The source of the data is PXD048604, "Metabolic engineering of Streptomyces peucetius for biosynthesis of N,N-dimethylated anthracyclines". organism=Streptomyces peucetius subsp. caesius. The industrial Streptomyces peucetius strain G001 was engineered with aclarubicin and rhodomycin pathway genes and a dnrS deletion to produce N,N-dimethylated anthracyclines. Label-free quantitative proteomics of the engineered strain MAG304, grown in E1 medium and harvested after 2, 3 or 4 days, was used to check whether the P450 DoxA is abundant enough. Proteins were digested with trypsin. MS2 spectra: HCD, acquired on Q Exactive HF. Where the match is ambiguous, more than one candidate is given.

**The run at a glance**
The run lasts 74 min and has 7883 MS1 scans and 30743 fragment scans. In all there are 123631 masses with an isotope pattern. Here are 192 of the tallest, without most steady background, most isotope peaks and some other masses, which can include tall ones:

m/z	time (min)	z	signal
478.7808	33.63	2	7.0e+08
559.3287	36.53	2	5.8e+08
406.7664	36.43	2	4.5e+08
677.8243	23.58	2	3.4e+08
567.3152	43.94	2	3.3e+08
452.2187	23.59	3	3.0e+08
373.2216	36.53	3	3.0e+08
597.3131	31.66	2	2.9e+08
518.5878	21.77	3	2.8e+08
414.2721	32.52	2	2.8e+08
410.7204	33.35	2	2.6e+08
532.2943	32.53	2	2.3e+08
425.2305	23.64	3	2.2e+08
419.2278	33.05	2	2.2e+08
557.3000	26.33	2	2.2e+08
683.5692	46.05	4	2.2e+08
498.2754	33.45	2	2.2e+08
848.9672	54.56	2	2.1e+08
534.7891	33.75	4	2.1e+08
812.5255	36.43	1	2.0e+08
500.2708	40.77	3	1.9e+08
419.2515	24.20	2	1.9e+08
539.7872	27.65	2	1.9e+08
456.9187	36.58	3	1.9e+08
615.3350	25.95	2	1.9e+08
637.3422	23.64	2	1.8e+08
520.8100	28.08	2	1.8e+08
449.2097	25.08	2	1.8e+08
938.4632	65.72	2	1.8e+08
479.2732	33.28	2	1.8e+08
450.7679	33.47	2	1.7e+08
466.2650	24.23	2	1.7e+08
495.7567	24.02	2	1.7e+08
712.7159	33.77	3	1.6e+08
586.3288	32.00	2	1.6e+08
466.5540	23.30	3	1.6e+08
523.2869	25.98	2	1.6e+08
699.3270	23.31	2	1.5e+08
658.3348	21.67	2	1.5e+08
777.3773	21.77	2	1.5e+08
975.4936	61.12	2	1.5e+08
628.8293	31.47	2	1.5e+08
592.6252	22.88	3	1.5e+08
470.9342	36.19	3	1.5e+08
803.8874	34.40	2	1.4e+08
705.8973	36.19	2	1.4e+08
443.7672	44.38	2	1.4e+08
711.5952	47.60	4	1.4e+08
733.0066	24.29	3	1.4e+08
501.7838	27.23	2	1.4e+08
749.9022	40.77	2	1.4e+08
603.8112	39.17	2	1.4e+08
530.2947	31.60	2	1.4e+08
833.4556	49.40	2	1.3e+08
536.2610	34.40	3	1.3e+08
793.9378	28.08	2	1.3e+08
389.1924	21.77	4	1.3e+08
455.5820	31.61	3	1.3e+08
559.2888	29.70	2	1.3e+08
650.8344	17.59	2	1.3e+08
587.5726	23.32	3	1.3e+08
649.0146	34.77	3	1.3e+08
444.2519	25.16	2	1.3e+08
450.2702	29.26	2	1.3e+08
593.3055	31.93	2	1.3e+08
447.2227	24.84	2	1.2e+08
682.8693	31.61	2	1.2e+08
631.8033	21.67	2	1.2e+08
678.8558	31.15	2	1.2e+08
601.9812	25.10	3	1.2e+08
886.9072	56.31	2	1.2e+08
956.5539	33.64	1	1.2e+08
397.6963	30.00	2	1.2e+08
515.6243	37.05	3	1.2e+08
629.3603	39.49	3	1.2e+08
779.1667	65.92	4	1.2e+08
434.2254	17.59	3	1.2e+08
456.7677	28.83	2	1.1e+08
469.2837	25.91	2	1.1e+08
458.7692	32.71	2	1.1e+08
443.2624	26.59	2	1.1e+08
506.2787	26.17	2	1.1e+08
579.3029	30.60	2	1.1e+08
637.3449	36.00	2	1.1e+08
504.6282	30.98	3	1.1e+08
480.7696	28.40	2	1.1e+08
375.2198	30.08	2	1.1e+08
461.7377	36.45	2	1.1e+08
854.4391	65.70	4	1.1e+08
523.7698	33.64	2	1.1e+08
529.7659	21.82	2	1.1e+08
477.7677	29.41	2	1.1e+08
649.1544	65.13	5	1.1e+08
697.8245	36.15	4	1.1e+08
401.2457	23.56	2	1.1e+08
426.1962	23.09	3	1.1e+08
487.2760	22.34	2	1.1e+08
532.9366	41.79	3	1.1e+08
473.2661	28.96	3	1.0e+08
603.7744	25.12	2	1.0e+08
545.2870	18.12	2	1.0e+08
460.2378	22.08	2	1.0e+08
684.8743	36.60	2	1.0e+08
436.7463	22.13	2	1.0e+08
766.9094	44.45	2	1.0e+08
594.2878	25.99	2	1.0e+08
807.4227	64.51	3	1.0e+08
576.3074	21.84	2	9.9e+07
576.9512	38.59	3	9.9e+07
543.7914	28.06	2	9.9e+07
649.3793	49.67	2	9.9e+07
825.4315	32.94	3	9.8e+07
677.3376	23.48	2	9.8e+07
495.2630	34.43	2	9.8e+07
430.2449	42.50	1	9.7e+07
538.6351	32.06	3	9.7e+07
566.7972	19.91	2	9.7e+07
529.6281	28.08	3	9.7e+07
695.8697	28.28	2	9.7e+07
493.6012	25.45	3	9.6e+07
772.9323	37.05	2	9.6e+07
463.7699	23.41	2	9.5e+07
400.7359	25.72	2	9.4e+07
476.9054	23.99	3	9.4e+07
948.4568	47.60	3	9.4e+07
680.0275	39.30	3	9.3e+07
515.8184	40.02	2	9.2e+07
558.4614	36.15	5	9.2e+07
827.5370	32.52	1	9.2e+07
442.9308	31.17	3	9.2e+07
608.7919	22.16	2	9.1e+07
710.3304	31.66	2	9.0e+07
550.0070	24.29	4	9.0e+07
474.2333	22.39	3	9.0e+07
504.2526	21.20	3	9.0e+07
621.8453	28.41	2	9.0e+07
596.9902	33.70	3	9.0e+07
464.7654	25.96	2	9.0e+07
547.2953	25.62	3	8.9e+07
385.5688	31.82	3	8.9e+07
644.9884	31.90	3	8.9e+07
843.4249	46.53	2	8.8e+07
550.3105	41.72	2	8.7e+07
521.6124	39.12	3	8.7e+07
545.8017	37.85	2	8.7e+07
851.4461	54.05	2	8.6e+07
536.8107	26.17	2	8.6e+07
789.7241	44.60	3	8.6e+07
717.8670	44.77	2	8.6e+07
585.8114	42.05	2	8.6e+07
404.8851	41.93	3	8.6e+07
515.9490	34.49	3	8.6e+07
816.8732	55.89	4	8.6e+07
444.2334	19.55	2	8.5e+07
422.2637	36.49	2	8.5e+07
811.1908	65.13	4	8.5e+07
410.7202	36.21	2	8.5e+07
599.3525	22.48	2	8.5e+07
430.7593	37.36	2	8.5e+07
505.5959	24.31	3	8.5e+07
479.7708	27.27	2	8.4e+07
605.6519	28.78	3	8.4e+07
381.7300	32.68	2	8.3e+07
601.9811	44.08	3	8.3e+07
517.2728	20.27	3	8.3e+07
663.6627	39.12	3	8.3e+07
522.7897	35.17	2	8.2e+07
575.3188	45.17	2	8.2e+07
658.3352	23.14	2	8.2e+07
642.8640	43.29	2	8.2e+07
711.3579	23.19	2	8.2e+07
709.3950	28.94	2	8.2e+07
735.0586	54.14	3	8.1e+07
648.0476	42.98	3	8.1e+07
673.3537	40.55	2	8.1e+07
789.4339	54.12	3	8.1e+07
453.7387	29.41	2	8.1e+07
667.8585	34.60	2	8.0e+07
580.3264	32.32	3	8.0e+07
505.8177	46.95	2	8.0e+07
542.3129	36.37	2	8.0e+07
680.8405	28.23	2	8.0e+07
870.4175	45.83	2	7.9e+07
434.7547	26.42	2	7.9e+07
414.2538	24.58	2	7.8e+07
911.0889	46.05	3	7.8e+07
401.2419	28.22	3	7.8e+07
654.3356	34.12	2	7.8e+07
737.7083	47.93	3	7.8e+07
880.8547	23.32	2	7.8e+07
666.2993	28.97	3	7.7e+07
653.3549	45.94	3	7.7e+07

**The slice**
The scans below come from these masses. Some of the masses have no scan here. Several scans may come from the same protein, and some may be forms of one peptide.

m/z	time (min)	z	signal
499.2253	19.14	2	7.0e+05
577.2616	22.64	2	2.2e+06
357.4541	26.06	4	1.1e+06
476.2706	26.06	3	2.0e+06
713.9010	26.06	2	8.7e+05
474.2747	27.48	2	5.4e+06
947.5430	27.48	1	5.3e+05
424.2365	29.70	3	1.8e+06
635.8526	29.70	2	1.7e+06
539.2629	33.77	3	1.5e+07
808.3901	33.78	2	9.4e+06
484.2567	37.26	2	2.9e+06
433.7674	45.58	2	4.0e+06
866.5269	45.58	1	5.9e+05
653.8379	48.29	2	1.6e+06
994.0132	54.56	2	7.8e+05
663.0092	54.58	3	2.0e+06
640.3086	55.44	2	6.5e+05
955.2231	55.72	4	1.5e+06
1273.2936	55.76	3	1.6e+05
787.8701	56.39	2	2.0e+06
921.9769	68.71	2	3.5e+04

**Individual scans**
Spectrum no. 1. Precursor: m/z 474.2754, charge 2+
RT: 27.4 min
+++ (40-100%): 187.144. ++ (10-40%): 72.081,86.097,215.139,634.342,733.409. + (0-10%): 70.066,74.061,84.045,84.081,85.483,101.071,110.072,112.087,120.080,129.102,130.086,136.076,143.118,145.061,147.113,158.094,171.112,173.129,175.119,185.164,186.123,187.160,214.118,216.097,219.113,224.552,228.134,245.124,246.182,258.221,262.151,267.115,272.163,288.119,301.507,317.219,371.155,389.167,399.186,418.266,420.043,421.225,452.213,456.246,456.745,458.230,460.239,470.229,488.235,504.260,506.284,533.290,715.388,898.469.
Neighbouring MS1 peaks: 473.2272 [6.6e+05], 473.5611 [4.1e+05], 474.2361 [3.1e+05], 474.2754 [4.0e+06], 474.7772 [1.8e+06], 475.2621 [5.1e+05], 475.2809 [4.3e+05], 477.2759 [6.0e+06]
Peak identities: 147.113 y1+; 246.182 y2+; 317.219 y3+; 418.266 y4+; 533.290 y5+; 634.342 y6+; 733.409 y7+; 215.139 b2+; 129.102 y1-H2O+; 130.086 y1-NH3+; 74.061 a1+; 187.144 a2+; 143.118 internal AV-CO; 171.112 internal AV; 272.163 internal TAV; 288.119 internal DTA; 389.167 internal TDTA; 72.081 imm(V); 84.081 imm(K-NH3); 86.097 imm(L/I)
Proposed sequence: TLVTDTAVK
Match confidence: firm, 99%
Not ruled out: none

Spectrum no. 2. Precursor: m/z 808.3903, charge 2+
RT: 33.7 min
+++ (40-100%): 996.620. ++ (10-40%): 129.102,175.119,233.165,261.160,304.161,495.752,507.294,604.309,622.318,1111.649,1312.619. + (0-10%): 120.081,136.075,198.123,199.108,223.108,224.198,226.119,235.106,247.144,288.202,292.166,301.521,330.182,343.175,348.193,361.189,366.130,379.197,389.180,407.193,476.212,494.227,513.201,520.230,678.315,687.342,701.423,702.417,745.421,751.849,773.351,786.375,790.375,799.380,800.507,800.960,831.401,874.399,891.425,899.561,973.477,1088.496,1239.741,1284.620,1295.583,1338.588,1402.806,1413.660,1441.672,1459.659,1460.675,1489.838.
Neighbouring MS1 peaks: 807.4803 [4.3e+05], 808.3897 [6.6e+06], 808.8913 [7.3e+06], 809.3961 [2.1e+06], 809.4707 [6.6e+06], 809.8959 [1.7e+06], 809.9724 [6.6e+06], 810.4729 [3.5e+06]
Peak identities: 175.119 y1+; 304.161 y2+; 520.230 y4+; 790.375 y7+; 891.425 y8+; 495.752 y9++; 678.315 y12++; 751.849 y13++; 261.160 b2+; 348.193 b3+; 1312.619 b12+; 1441.672 b13+; 773.351 y7-NH3+; 874.399 y8-NH3+; 973.477 y9-NH3+; 1088.496 y10-NH3+; 1338.588 y12-NH3+; 330.182 b3-H2O+; 1295.583 b12-NH3+; 233.165 a2+; 1284.620 a12+; 1413.660 a13+; 799.380 p-H2O++; 235.106 internal FS; 366.130 internal SYD; 513.201 internal FSYD; 120.081 imm(F); 136.075 imm(Y)
Proposed sequence: IFSYDVTGGRSEER
Match confidence: firm, 99%
Not ruled out: none

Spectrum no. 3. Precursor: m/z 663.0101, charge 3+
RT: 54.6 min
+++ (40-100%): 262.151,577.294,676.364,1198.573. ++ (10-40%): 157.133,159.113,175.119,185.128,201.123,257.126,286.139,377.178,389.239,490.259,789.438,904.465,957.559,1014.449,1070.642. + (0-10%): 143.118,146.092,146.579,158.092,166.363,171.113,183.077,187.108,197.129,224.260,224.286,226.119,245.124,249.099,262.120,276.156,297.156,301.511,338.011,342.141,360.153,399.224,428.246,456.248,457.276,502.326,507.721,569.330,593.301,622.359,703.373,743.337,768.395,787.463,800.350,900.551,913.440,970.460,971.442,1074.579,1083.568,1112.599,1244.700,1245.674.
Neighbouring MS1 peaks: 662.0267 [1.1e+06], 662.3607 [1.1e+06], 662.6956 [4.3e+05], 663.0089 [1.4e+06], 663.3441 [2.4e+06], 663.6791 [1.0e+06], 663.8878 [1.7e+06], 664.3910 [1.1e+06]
Peak identities: 175.119 y1+; 262.151 y2+; 377.178 y3+; 490.259 y4+; 577.294 y5+; 676.364 y6+; 904.465 y8+; 1074.579 y10+; 185.128 b2+; 743.337 b6+; 800.350 b7+; 913.440 b8+; 970.460 b9+; 1198.573 b11+; 158.092 y1-NH3+; 245.124 y2-NH3+; 360.153 y3-NH3+; 157.133 a2+; 143.118 internal GL-CO; 159.113 internal VS-CO; 171.113 internal GL; 187.108 internal VS; 201.123 internal SI; 286.139 internal GLD; 399.224 internal LGLD
Proposed sequence: ALYEEHGLGLDIVSIDSR
Match confidence: firm, 99%
Not ruled out: none

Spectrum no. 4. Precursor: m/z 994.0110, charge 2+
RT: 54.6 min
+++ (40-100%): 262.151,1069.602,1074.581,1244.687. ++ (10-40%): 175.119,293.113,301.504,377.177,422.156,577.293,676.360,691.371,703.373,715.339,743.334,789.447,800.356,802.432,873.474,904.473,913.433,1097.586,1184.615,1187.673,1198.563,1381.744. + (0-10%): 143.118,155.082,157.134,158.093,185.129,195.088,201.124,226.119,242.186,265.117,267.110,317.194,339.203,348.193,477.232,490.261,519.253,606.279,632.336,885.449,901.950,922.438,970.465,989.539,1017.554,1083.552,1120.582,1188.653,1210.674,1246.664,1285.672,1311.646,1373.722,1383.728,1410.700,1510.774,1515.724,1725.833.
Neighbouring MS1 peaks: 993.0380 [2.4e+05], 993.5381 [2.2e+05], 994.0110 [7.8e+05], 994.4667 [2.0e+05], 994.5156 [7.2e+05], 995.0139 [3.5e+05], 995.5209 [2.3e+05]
The same neutral mass as scan 3, in a different charge state and at about the same time. Recurring here: scan 3's y1+, y2+, y3+, y4+, y5+, y6+, y8+ and y10+.
Peak identities: 175.119 y1+; 262.151 y2+; 377.177 y3+; 490.261 y4+; 577.293 y5+; 676.360 y6+; 789.447 y7+; 904.473 y8+; 1017.554 y9+; 1074.581 y10+; 1187.673 y11+; 1244.687 y12+; 1381.744 y13+; 691.371 y13++; 1510.774 y14+; 901.950 y16++; 185.129 b2+; 348.193 b3+; 477.232 b4+; 606.279 b5+; 743.334 b6+; 800.356 b7+; 913.433 b8+; 970.465 b9+; 1083.552 b10+; 1198.563 b11+; 1311.646 b12+; 158.093 y1-NH3+; 157.134 a2+; 715.339 a6+; 885.449 a8+; 195.088 internal HG; 201.124 internal SI; 265.117 internal YE-CO; 267.110 internal EH; 293.113 internal YE; 422.156 internal YEE
Proposed sequence: ALYEEHGLGLDIVSIDSR
Match confidence: firm, 99%
Not ruled out: none

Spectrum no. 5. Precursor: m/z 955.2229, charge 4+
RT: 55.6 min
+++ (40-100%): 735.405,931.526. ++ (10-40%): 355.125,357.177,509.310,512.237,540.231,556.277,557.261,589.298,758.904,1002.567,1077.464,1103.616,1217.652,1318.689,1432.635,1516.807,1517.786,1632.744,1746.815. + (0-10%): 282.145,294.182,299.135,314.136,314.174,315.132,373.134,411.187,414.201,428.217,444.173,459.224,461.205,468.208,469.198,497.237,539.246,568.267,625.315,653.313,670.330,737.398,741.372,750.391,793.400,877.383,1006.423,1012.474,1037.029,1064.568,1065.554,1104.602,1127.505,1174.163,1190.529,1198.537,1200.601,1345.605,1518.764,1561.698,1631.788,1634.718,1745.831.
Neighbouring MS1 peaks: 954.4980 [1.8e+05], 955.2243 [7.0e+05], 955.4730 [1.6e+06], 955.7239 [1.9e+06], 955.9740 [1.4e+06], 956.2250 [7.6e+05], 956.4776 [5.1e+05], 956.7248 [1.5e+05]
Peak identities: 509.310 y4+; 735.405 y6+; 931.526 y8+; 1002.567 y9+; 1103.616 y10+; 1217.652 y11+; 1318.689 y12+; 1516.807 y14+; 758.904 y14++; 314.174 b3+; 428.217 b4+; 557.261 b5+; 670.330 b6+; 741.372 b7+; 1632.744 b15+; 1746.815 b16+; 750.391 y14-NH3++; 411.187 b4-NH3+; 539.246 b5-H2O+; 540.231 b5-NH3+; 653.313 b6-NH3+; 294.182 internal PPV; 314.136 internal DPT; 315.132 internal AEN; 355.125 internal ENE-H2O; 357.177 internal NEL; 373.134 internal ENE; 414.201 internal PTTN; 444.173 internal AENE; 459.224 internal PVFD; 461.205 internal FDPT; 556.277 internal PPVFD; 589.298 internal PESFK
Proposed sequence: LAENELAESFADADRNPPVFDPTTNTAPVPESFKK
Match confidence: good, 90%
Not ruled out: none

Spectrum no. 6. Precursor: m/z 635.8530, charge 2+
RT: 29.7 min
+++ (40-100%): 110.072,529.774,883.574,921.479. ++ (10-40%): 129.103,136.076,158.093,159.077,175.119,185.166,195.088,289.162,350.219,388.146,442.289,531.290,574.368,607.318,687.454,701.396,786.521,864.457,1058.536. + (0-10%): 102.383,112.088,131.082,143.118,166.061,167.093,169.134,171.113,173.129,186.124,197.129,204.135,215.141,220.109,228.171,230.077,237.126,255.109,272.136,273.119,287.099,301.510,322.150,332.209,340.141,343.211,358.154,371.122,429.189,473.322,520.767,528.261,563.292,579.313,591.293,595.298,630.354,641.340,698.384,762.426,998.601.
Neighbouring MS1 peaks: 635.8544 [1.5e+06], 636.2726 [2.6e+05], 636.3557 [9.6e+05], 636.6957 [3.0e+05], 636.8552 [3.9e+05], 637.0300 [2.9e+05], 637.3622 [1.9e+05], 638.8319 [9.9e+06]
Peak identities: 175.119 y1+; 289.162 y2+; 531.290 y4+; 630.354 y5+; 701.396 y6+; 864.457 y7+; 921.479 y8+; 1058.536 y9+; 529.774 y9++; 579.313 y10++; 350.219 b3+; 641.340 b6+; 158.093 y1-NH3+; 272.136 y2-NH3+; 520.767 y9-H2O++; 332.209 b3-H2O+; 185.166 a2+; 143.118 internal AV-CO; 167.093 internal HG-CO; 171.113 internal AV; 195.088 internal HG; 358.154 internal HGY; 429.189 internal HGYA; 110.072 imm(H); 112.088 imm(R-NH3); 136.076 imm(Y)
Proposed sequence: IVHGYAVIENR
Match confidence: firm, 99%
Not ruled out: none

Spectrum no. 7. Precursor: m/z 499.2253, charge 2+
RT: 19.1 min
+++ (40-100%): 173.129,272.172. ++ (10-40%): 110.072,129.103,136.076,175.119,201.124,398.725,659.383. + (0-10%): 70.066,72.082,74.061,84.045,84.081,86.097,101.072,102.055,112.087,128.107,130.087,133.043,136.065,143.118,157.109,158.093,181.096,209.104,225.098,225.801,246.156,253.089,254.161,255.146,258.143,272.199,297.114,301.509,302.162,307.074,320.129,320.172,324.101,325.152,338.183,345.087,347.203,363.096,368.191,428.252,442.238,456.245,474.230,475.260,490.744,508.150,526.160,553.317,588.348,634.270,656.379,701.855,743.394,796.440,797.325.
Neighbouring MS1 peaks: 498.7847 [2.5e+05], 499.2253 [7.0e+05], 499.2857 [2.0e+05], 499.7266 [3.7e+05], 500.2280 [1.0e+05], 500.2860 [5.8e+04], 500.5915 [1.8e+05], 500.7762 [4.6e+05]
Peak identities: 175.119 y1+; 272.172 y2+; 474.230 y4+; 797.325 y6+; 201.124 b2+; 157.109 y1-H2O+; 158.093 y1-NH3+; 254.161 y2-H2O+; 255.146 y2-NH3+; 74.061 a1+; 173.129 a2+; 324.101 internal YC(cam); 345.087 internal C(cam)SD-H2O; 363.096 internal C(cam)SD; 526.160 internal YC(cam)SD; 70.066 imm(P); 72.082 imm(V); 112.087 imm(R-NH3); 133.043 imm(C(cam)); 136.076 imm(Y)
Proposed sequence: TVYC(cam)SDPR
Match confidence: firm, 99%
Not ruled out: none

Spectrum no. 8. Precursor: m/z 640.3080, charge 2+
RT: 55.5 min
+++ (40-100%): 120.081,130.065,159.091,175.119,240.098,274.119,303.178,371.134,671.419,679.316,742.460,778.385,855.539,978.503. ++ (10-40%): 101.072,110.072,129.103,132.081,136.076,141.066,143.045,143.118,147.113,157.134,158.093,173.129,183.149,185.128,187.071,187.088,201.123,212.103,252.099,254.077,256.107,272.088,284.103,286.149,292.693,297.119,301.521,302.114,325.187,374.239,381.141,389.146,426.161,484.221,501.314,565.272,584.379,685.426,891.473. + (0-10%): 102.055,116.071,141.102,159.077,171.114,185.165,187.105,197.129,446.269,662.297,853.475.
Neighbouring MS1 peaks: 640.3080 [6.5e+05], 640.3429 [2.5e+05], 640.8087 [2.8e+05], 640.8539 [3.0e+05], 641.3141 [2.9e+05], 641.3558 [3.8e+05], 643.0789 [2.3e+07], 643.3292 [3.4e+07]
Peak identities: 175.119 y1+; 303.178 y2+; 565.272 y4+; 679.316 y5+; 778.385 y6+; 891.473 y7+; 978.503 y8+; 302.114 b2+; 389.146 b3+; 158.093 y1-NH3+; 286.149 y2-NH3+; 662.297 y5-NH3+; 284.103 b2-H2O+; 371.134 b3-H2O+; 484.221 b4-H2O+; 274.119 a2+; 173.129 internal SL-CO; 201.123 internal SL; 101.072 imm(Q); 120.081 imm(F); 159.091 imm(W)
Proposed sequence: DWSLVNFDQR
Match confidence: firm, 99%
Not ruled out: none

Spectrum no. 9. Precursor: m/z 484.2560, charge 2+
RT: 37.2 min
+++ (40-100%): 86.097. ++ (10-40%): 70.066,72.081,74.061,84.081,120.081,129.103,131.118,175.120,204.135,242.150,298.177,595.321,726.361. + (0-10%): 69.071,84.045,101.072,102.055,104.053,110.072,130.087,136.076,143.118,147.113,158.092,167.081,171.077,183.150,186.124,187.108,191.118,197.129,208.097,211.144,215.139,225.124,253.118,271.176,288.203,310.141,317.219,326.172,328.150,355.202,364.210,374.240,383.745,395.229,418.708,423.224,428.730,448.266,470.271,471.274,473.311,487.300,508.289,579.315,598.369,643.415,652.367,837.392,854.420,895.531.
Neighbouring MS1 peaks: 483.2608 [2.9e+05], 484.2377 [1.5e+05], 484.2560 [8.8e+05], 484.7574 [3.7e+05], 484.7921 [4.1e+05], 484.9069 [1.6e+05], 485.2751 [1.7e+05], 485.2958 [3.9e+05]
Peak identities: 175.120 y1+; 288.203 y2+; 508.289 y4+; 595.321 y5+; 726.361 y6+; 854.420 y7+; 242.150 b2+; 158.092 y1-NH3+; 271.176 y2-NH3+; 837.392 y7-NH3+; 418.708 y7-H2O++; 225.124 b2-NH3+; 84.045 imm(Q-NH3); 86.097 imm(L/I); 101.072 imm(Q); 104.053 imm(M); 136.076 imm(Y)
Proposed sequence: IQMSGYLR
Match confidence: firm, 99%
Not ruled out: none

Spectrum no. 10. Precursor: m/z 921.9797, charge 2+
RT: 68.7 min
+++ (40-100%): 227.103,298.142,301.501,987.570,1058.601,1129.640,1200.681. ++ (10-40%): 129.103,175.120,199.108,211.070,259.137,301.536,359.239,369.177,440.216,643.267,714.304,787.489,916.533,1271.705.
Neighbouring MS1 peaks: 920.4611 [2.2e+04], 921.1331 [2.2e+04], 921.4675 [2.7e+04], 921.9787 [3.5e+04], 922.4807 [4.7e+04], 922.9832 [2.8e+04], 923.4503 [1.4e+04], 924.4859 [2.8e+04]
Peak identities: 175.120 y1+; 359.239 y3+; 787.489 y7+; 916.533 y8+; 987.570 y9+; 1058.601 y10+; 1129.640 y11+; 1200.681 y12+; 1271.705 y13+; 643.267 b6+; 714.304 b7+; 199.108 internal PE-CO; 227.103 internal PE; 298.142 internal APE; 369.177 internal APEA; 440.216 internal PEAAA
Proposed sequence: (pyro)-QYAPEAAAAAEMAILLAR
Match confidence: firm, 99%
Not ruled out: none

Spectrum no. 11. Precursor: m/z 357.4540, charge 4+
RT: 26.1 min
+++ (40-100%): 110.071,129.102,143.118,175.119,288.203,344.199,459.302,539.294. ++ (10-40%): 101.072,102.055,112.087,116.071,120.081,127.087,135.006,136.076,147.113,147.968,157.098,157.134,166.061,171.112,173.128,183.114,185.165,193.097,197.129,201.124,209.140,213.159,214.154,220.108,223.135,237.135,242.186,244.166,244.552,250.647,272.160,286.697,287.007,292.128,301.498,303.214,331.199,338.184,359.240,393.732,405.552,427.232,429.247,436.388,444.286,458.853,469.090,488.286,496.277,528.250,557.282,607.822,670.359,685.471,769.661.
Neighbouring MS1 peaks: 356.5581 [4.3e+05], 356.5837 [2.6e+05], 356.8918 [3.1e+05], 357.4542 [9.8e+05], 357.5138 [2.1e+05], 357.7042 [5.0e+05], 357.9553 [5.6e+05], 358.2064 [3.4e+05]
Peak identities: 175.119 y1+; 223.135 y3++; 344.199 y5++; 393.732 y6++; 429.247 y7++; 539.294 y9++; 607.822 y10++; 405.552 y10+++; 213.159 b2+; 557.282 y4-NH3+; 670.359 y5-NH3+; 185.165 a2+; 292.128 internal GYA; 102.055 imm(E); 110.071 imm(H); 112.087 imm(R-NH3); 136.076 imm(Y)
Proposed sequence: IVHGYAVIENRR
Match confidence: firm, 99%
Not ruled out: none

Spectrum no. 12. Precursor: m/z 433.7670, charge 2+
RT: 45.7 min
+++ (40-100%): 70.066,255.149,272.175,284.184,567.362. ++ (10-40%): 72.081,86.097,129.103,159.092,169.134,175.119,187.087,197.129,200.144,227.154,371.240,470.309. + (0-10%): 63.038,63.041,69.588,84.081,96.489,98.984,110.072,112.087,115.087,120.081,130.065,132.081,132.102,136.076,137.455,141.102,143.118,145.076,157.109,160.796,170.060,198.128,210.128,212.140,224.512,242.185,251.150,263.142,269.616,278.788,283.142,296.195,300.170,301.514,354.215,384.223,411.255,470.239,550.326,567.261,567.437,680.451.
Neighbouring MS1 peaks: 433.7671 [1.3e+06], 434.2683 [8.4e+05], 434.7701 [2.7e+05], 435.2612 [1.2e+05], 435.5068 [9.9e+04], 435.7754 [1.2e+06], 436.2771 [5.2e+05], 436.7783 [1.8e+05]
Peak identities: 175.119 y1+; 272.175 y2+; 371.240 y3+; 470.309 y4+; 567.362 y5+; 284.184 y5++; 680.451 y6+; 300.170 b2+; 157.109 y1-H2O+; 255.149 y2-NH3+; 354.215 y3-NH3+; 169.134 internal PV-CO; 197.129 internal PV; 296.195 internal PVV; 70.066 imm(P); 72.081 imm(V); 86.097 imm(L/I); 112.087 imm(R-NH3); 159.092 imm(W)
Proposed sequence: WIPVVPR
Match confidence: firm, 99%
Not ruled out: none

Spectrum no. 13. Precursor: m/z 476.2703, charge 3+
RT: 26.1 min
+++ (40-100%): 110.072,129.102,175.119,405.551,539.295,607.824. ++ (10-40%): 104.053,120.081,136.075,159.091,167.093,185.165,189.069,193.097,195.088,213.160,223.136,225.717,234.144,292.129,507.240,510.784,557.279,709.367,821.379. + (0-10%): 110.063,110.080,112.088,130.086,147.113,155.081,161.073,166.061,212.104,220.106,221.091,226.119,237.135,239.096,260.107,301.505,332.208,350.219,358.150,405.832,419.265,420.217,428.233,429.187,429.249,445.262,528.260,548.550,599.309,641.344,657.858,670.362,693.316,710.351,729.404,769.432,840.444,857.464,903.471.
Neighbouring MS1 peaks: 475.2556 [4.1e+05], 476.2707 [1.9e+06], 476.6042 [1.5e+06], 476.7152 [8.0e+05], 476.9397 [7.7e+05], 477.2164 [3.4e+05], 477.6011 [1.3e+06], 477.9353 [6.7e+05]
Same neutral mass as scan 11, at another charge and at about the same time. Recurring here: that scan's b2+, y1+, y3++, y7++, y9++, y10++ and y10+++.
Peak identities: 175.119 y1+; 445.262 y3+; 223.136 y3++; 429.249 y7++; 510.784 y8++; 539.295 y9++; 607.824 y10++; 405.551 y10+++; 213.160 b2+; 350.219 b3+; 641.344 b6+; 428.233 y3-NH3+; 557.279 y4-NH3+; 670.362 y5-NH3+; 769.432 y6-NH3+; 599.309 y10-NH3++; 332.208 b3-H2O+; 185.165 a2+; 167.093 internal HG-CO; 193.097 internal GY-CO; 195.088 internal HG; 221.091 internal GY; 237.135 internal VH; 292.129 internal GYA; 358.150 internal HGY; 429.187 internal HGYA; 110.072 imm(H); 112.088 imm(R-NH3); 136.075 imm(Y)
Proposed sequence: IVHGYAVIENRR
Match confidence: firm, 99%
Not ruled out: none
Probably mixed in: MGAWSADSK [z=2] - 147.113 y1+; 189.069 b2+; 234.144 y2+; 260.107 b3+; 507.240 y5+; 693.316 y6+; 821.379 y8+

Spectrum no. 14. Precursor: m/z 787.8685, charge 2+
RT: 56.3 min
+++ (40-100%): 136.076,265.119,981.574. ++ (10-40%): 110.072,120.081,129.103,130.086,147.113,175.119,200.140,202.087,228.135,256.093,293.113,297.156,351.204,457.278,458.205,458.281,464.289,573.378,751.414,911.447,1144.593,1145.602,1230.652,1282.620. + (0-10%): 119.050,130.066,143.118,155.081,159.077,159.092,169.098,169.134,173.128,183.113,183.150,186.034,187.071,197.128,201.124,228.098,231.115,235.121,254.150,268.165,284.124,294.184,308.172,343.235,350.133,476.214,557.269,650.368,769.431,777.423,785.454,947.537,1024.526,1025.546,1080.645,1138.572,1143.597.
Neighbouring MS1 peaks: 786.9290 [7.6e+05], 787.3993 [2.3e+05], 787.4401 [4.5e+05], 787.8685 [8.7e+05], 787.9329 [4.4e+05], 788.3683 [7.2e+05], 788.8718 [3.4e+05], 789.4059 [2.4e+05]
Peak identities: 147.113 y1+; 294.184 y2+; 351.204 y3+; 464.289 y4+; 650.368 y5+; 751.414 y6+; 911.447 y7+; 1024.526 y8+; 1138.572 y9+; 1282.620 y11+; 293.113 b2+; 350.133 b3+; 129.103 y1-H2O+; 130.086 y1-NH3+; 265.119 a2+; 159.077 internal EG-CO; 187.071 internal EG; 200.140 internal NI-CO; 228.135 internal NI; 120.081 imm(F); 136.076 imm(Y); 159.092 imm(W)
Proposed sequence: YEGSNIC(cam)TWIGFK
Match confidence: firm, 99%
Not ruled out: none

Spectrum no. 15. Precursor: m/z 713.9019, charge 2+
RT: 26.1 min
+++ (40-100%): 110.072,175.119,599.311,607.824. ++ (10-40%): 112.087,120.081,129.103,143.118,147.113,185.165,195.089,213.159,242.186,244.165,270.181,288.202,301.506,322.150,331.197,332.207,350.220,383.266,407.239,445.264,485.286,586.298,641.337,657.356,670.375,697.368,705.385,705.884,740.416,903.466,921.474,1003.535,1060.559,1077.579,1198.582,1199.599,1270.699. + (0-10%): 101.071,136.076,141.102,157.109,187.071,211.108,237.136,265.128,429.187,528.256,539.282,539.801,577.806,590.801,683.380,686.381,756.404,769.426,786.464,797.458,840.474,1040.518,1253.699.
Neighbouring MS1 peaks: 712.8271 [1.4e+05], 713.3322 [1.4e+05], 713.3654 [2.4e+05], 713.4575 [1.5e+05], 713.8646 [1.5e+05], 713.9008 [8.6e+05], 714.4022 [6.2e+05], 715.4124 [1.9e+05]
The same neutral mass as scan 13, in a different charge state and at about the same time. Recurring here: that scan's b2+, b3+, b6+, y1+, y3+ and y10++.
Peak identities: 175.119 y1+; 445.264 y3+; 786.464 y6+; 1077.579 y9+; 607.824 y10++; 657.356 y11++; 213.159 b2+; 350.220 b3+; 407.239 b4+; 641.337 b6+; 740.416 b7+; 157.109 y1-H2O+; 670.375 y5-NH3+; 769.426 y6-NH3+; 840.474 y7-NH3+; 1003.535 y8-NH3+; 1060.559 y9-NH3+; 599.311 y10-NH3++; 332.207 b3-H2O+; 185.165 a2+; 705.385 p-NH3++; 195.089 internal HG; 237.136 internal VH; 429.187 internal HGYA; 110.072 imm(H); 112.087 imm(R-NH3); 136.076 imm(Y); 705.884 p-NH3++ iso1
Proposed sequence: IVHGYAVIENRR
Match confidence: firm, 99%
Not ruled out: none

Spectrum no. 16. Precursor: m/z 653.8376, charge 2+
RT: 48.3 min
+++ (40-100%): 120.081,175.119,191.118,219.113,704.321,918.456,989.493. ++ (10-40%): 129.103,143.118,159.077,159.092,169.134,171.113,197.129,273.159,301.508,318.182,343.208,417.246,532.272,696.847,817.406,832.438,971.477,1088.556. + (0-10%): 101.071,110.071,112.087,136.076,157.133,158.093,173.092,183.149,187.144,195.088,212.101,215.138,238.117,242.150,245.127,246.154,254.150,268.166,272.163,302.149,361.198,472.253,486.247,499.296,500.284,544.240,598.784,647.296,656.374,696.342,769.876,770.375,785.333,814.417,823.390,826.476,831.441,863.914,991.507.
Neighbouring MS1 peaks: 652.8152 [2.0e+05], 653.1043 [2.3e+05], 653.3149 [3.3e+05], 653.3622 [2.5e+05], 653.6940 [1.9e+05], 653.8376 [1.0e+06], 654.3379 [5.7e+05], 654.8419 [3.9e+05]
Peak identities: 175.119 y1+; 417.246 y3+; 532.272 y4+; 647.296 y5+; 704.321 y6+; 817.406 y7+; 918.456 y8+; 989.493 y9+; 1088.556 y10+; 219.113 b2+; 318.182 b3+; 158.093 y1-NH3+; 971.477 y9-H2O+; 486.247 y9-H2O++; 472.253 b5-H2O+; 191.118 a2+; 143.118 internal AV-CO; 171.113 internal AV; 173.092 internal AT; 187.144 internal TL-CO; 197.129 internal TL-H2O; 215.138 internal TL; 242.150 internal AVA; 254.150 internal VAT-H2O; 272.163 internal VAT; 112.087 imm(R-NH3); 120.081 imm(F)
Proposed sequence: FAVATLGDDLER
Match confidence: firm, 99%
Not ruled out: none

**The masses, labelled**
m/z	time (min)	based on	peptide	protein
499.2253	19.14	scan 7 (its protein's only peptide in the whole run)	TVYC(cam)SDPR	Metalloprotease (A0ABY6I7U1) (rests on one peptide)
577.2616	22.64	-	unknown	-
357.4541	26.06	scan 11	IVHGYAVIENRR	Thioesterase family protein (A0ABY6ICU6)
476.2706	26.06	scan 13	IVHGYAVIENRR	Thioesterase family protein (A0ABY6ICU6)
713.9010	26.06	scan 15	IVHGYAVIENRR	Thioesterase family protein (A0ABY6ICU6)
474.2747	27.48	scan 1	TLVTDTAVK	Thioesterase family protein (A0ABY6ICU6)
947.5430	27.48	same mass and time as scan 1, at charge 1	TLVTDTAVK	Thioesterase family protein (A0ABY6ICU6)
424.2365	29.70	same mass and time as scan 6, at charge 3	IVHGYAVIENR	Thioesterase family protein (A0ABY6ICU6)
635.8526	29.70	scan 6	IVHGYAVIENR	Thioesterase family protein (A0ABY6ICU6)
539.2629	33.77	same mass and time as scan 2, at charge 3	IFSYDVTGGRSEER	-
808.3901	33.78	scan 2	IFSYDVTGGRSEER	-
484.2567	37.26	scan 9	IQMSGYLR	Thioesterase family protein (A0ABY6ICU6)
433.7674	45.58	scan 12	WIPVVPR	Thioesterase family protein (A0ABY6ICU6)
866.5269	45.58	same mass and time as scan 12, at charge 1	WIPVVPR	Thioesterase family protein (A0ABY6ICU6)
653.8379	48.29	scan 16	FAVATLGDDLER	Thioesterase family protein (A0ABY6ICU6)
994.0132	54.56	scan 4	ALYEEHGLGLDIVSIDSR	Thioesterase family protein (A0ABY6ICU6)
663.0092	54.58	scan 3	ALYEEHGLGLDIVSIDSR	Thioesterase family protein (A0ABY6ICU6)
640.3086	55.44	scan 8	DWSLVNFDQR	Thioesterase family protein (A0ABY6ICU6)
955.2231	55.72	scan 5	LAENELAESFADADRNPPVFDPTTNTAPVPESFKK	-
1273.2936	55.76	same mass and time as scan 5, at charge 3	LAENELAESFADADRNPPVFDPTTNTAPVPESFKK	-
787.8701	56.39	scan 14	YEGSNIC(cam)TWIGFK	Thioesterase family protein (A0ABY6ICU6)
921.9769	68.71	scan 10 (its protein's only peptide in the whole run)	(pyro)-QYAPEAAAAAEMAILLAR	Substrate-binding domain-containing protein (A0ABY6I5N9) (rests on one peptide)

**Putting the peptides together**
- Scans 1, 3, 4, 6, 8, 9, 11, 12, 13, 14, 15 and 16: 9 peptides of Thioesterase family protein (OGH68_27430, A0ABY6ICU6). These scans cover residues 2-10, 25-37, 60-77, 148-159, 199-206, 232-238 and 290-311 of its 323 residues.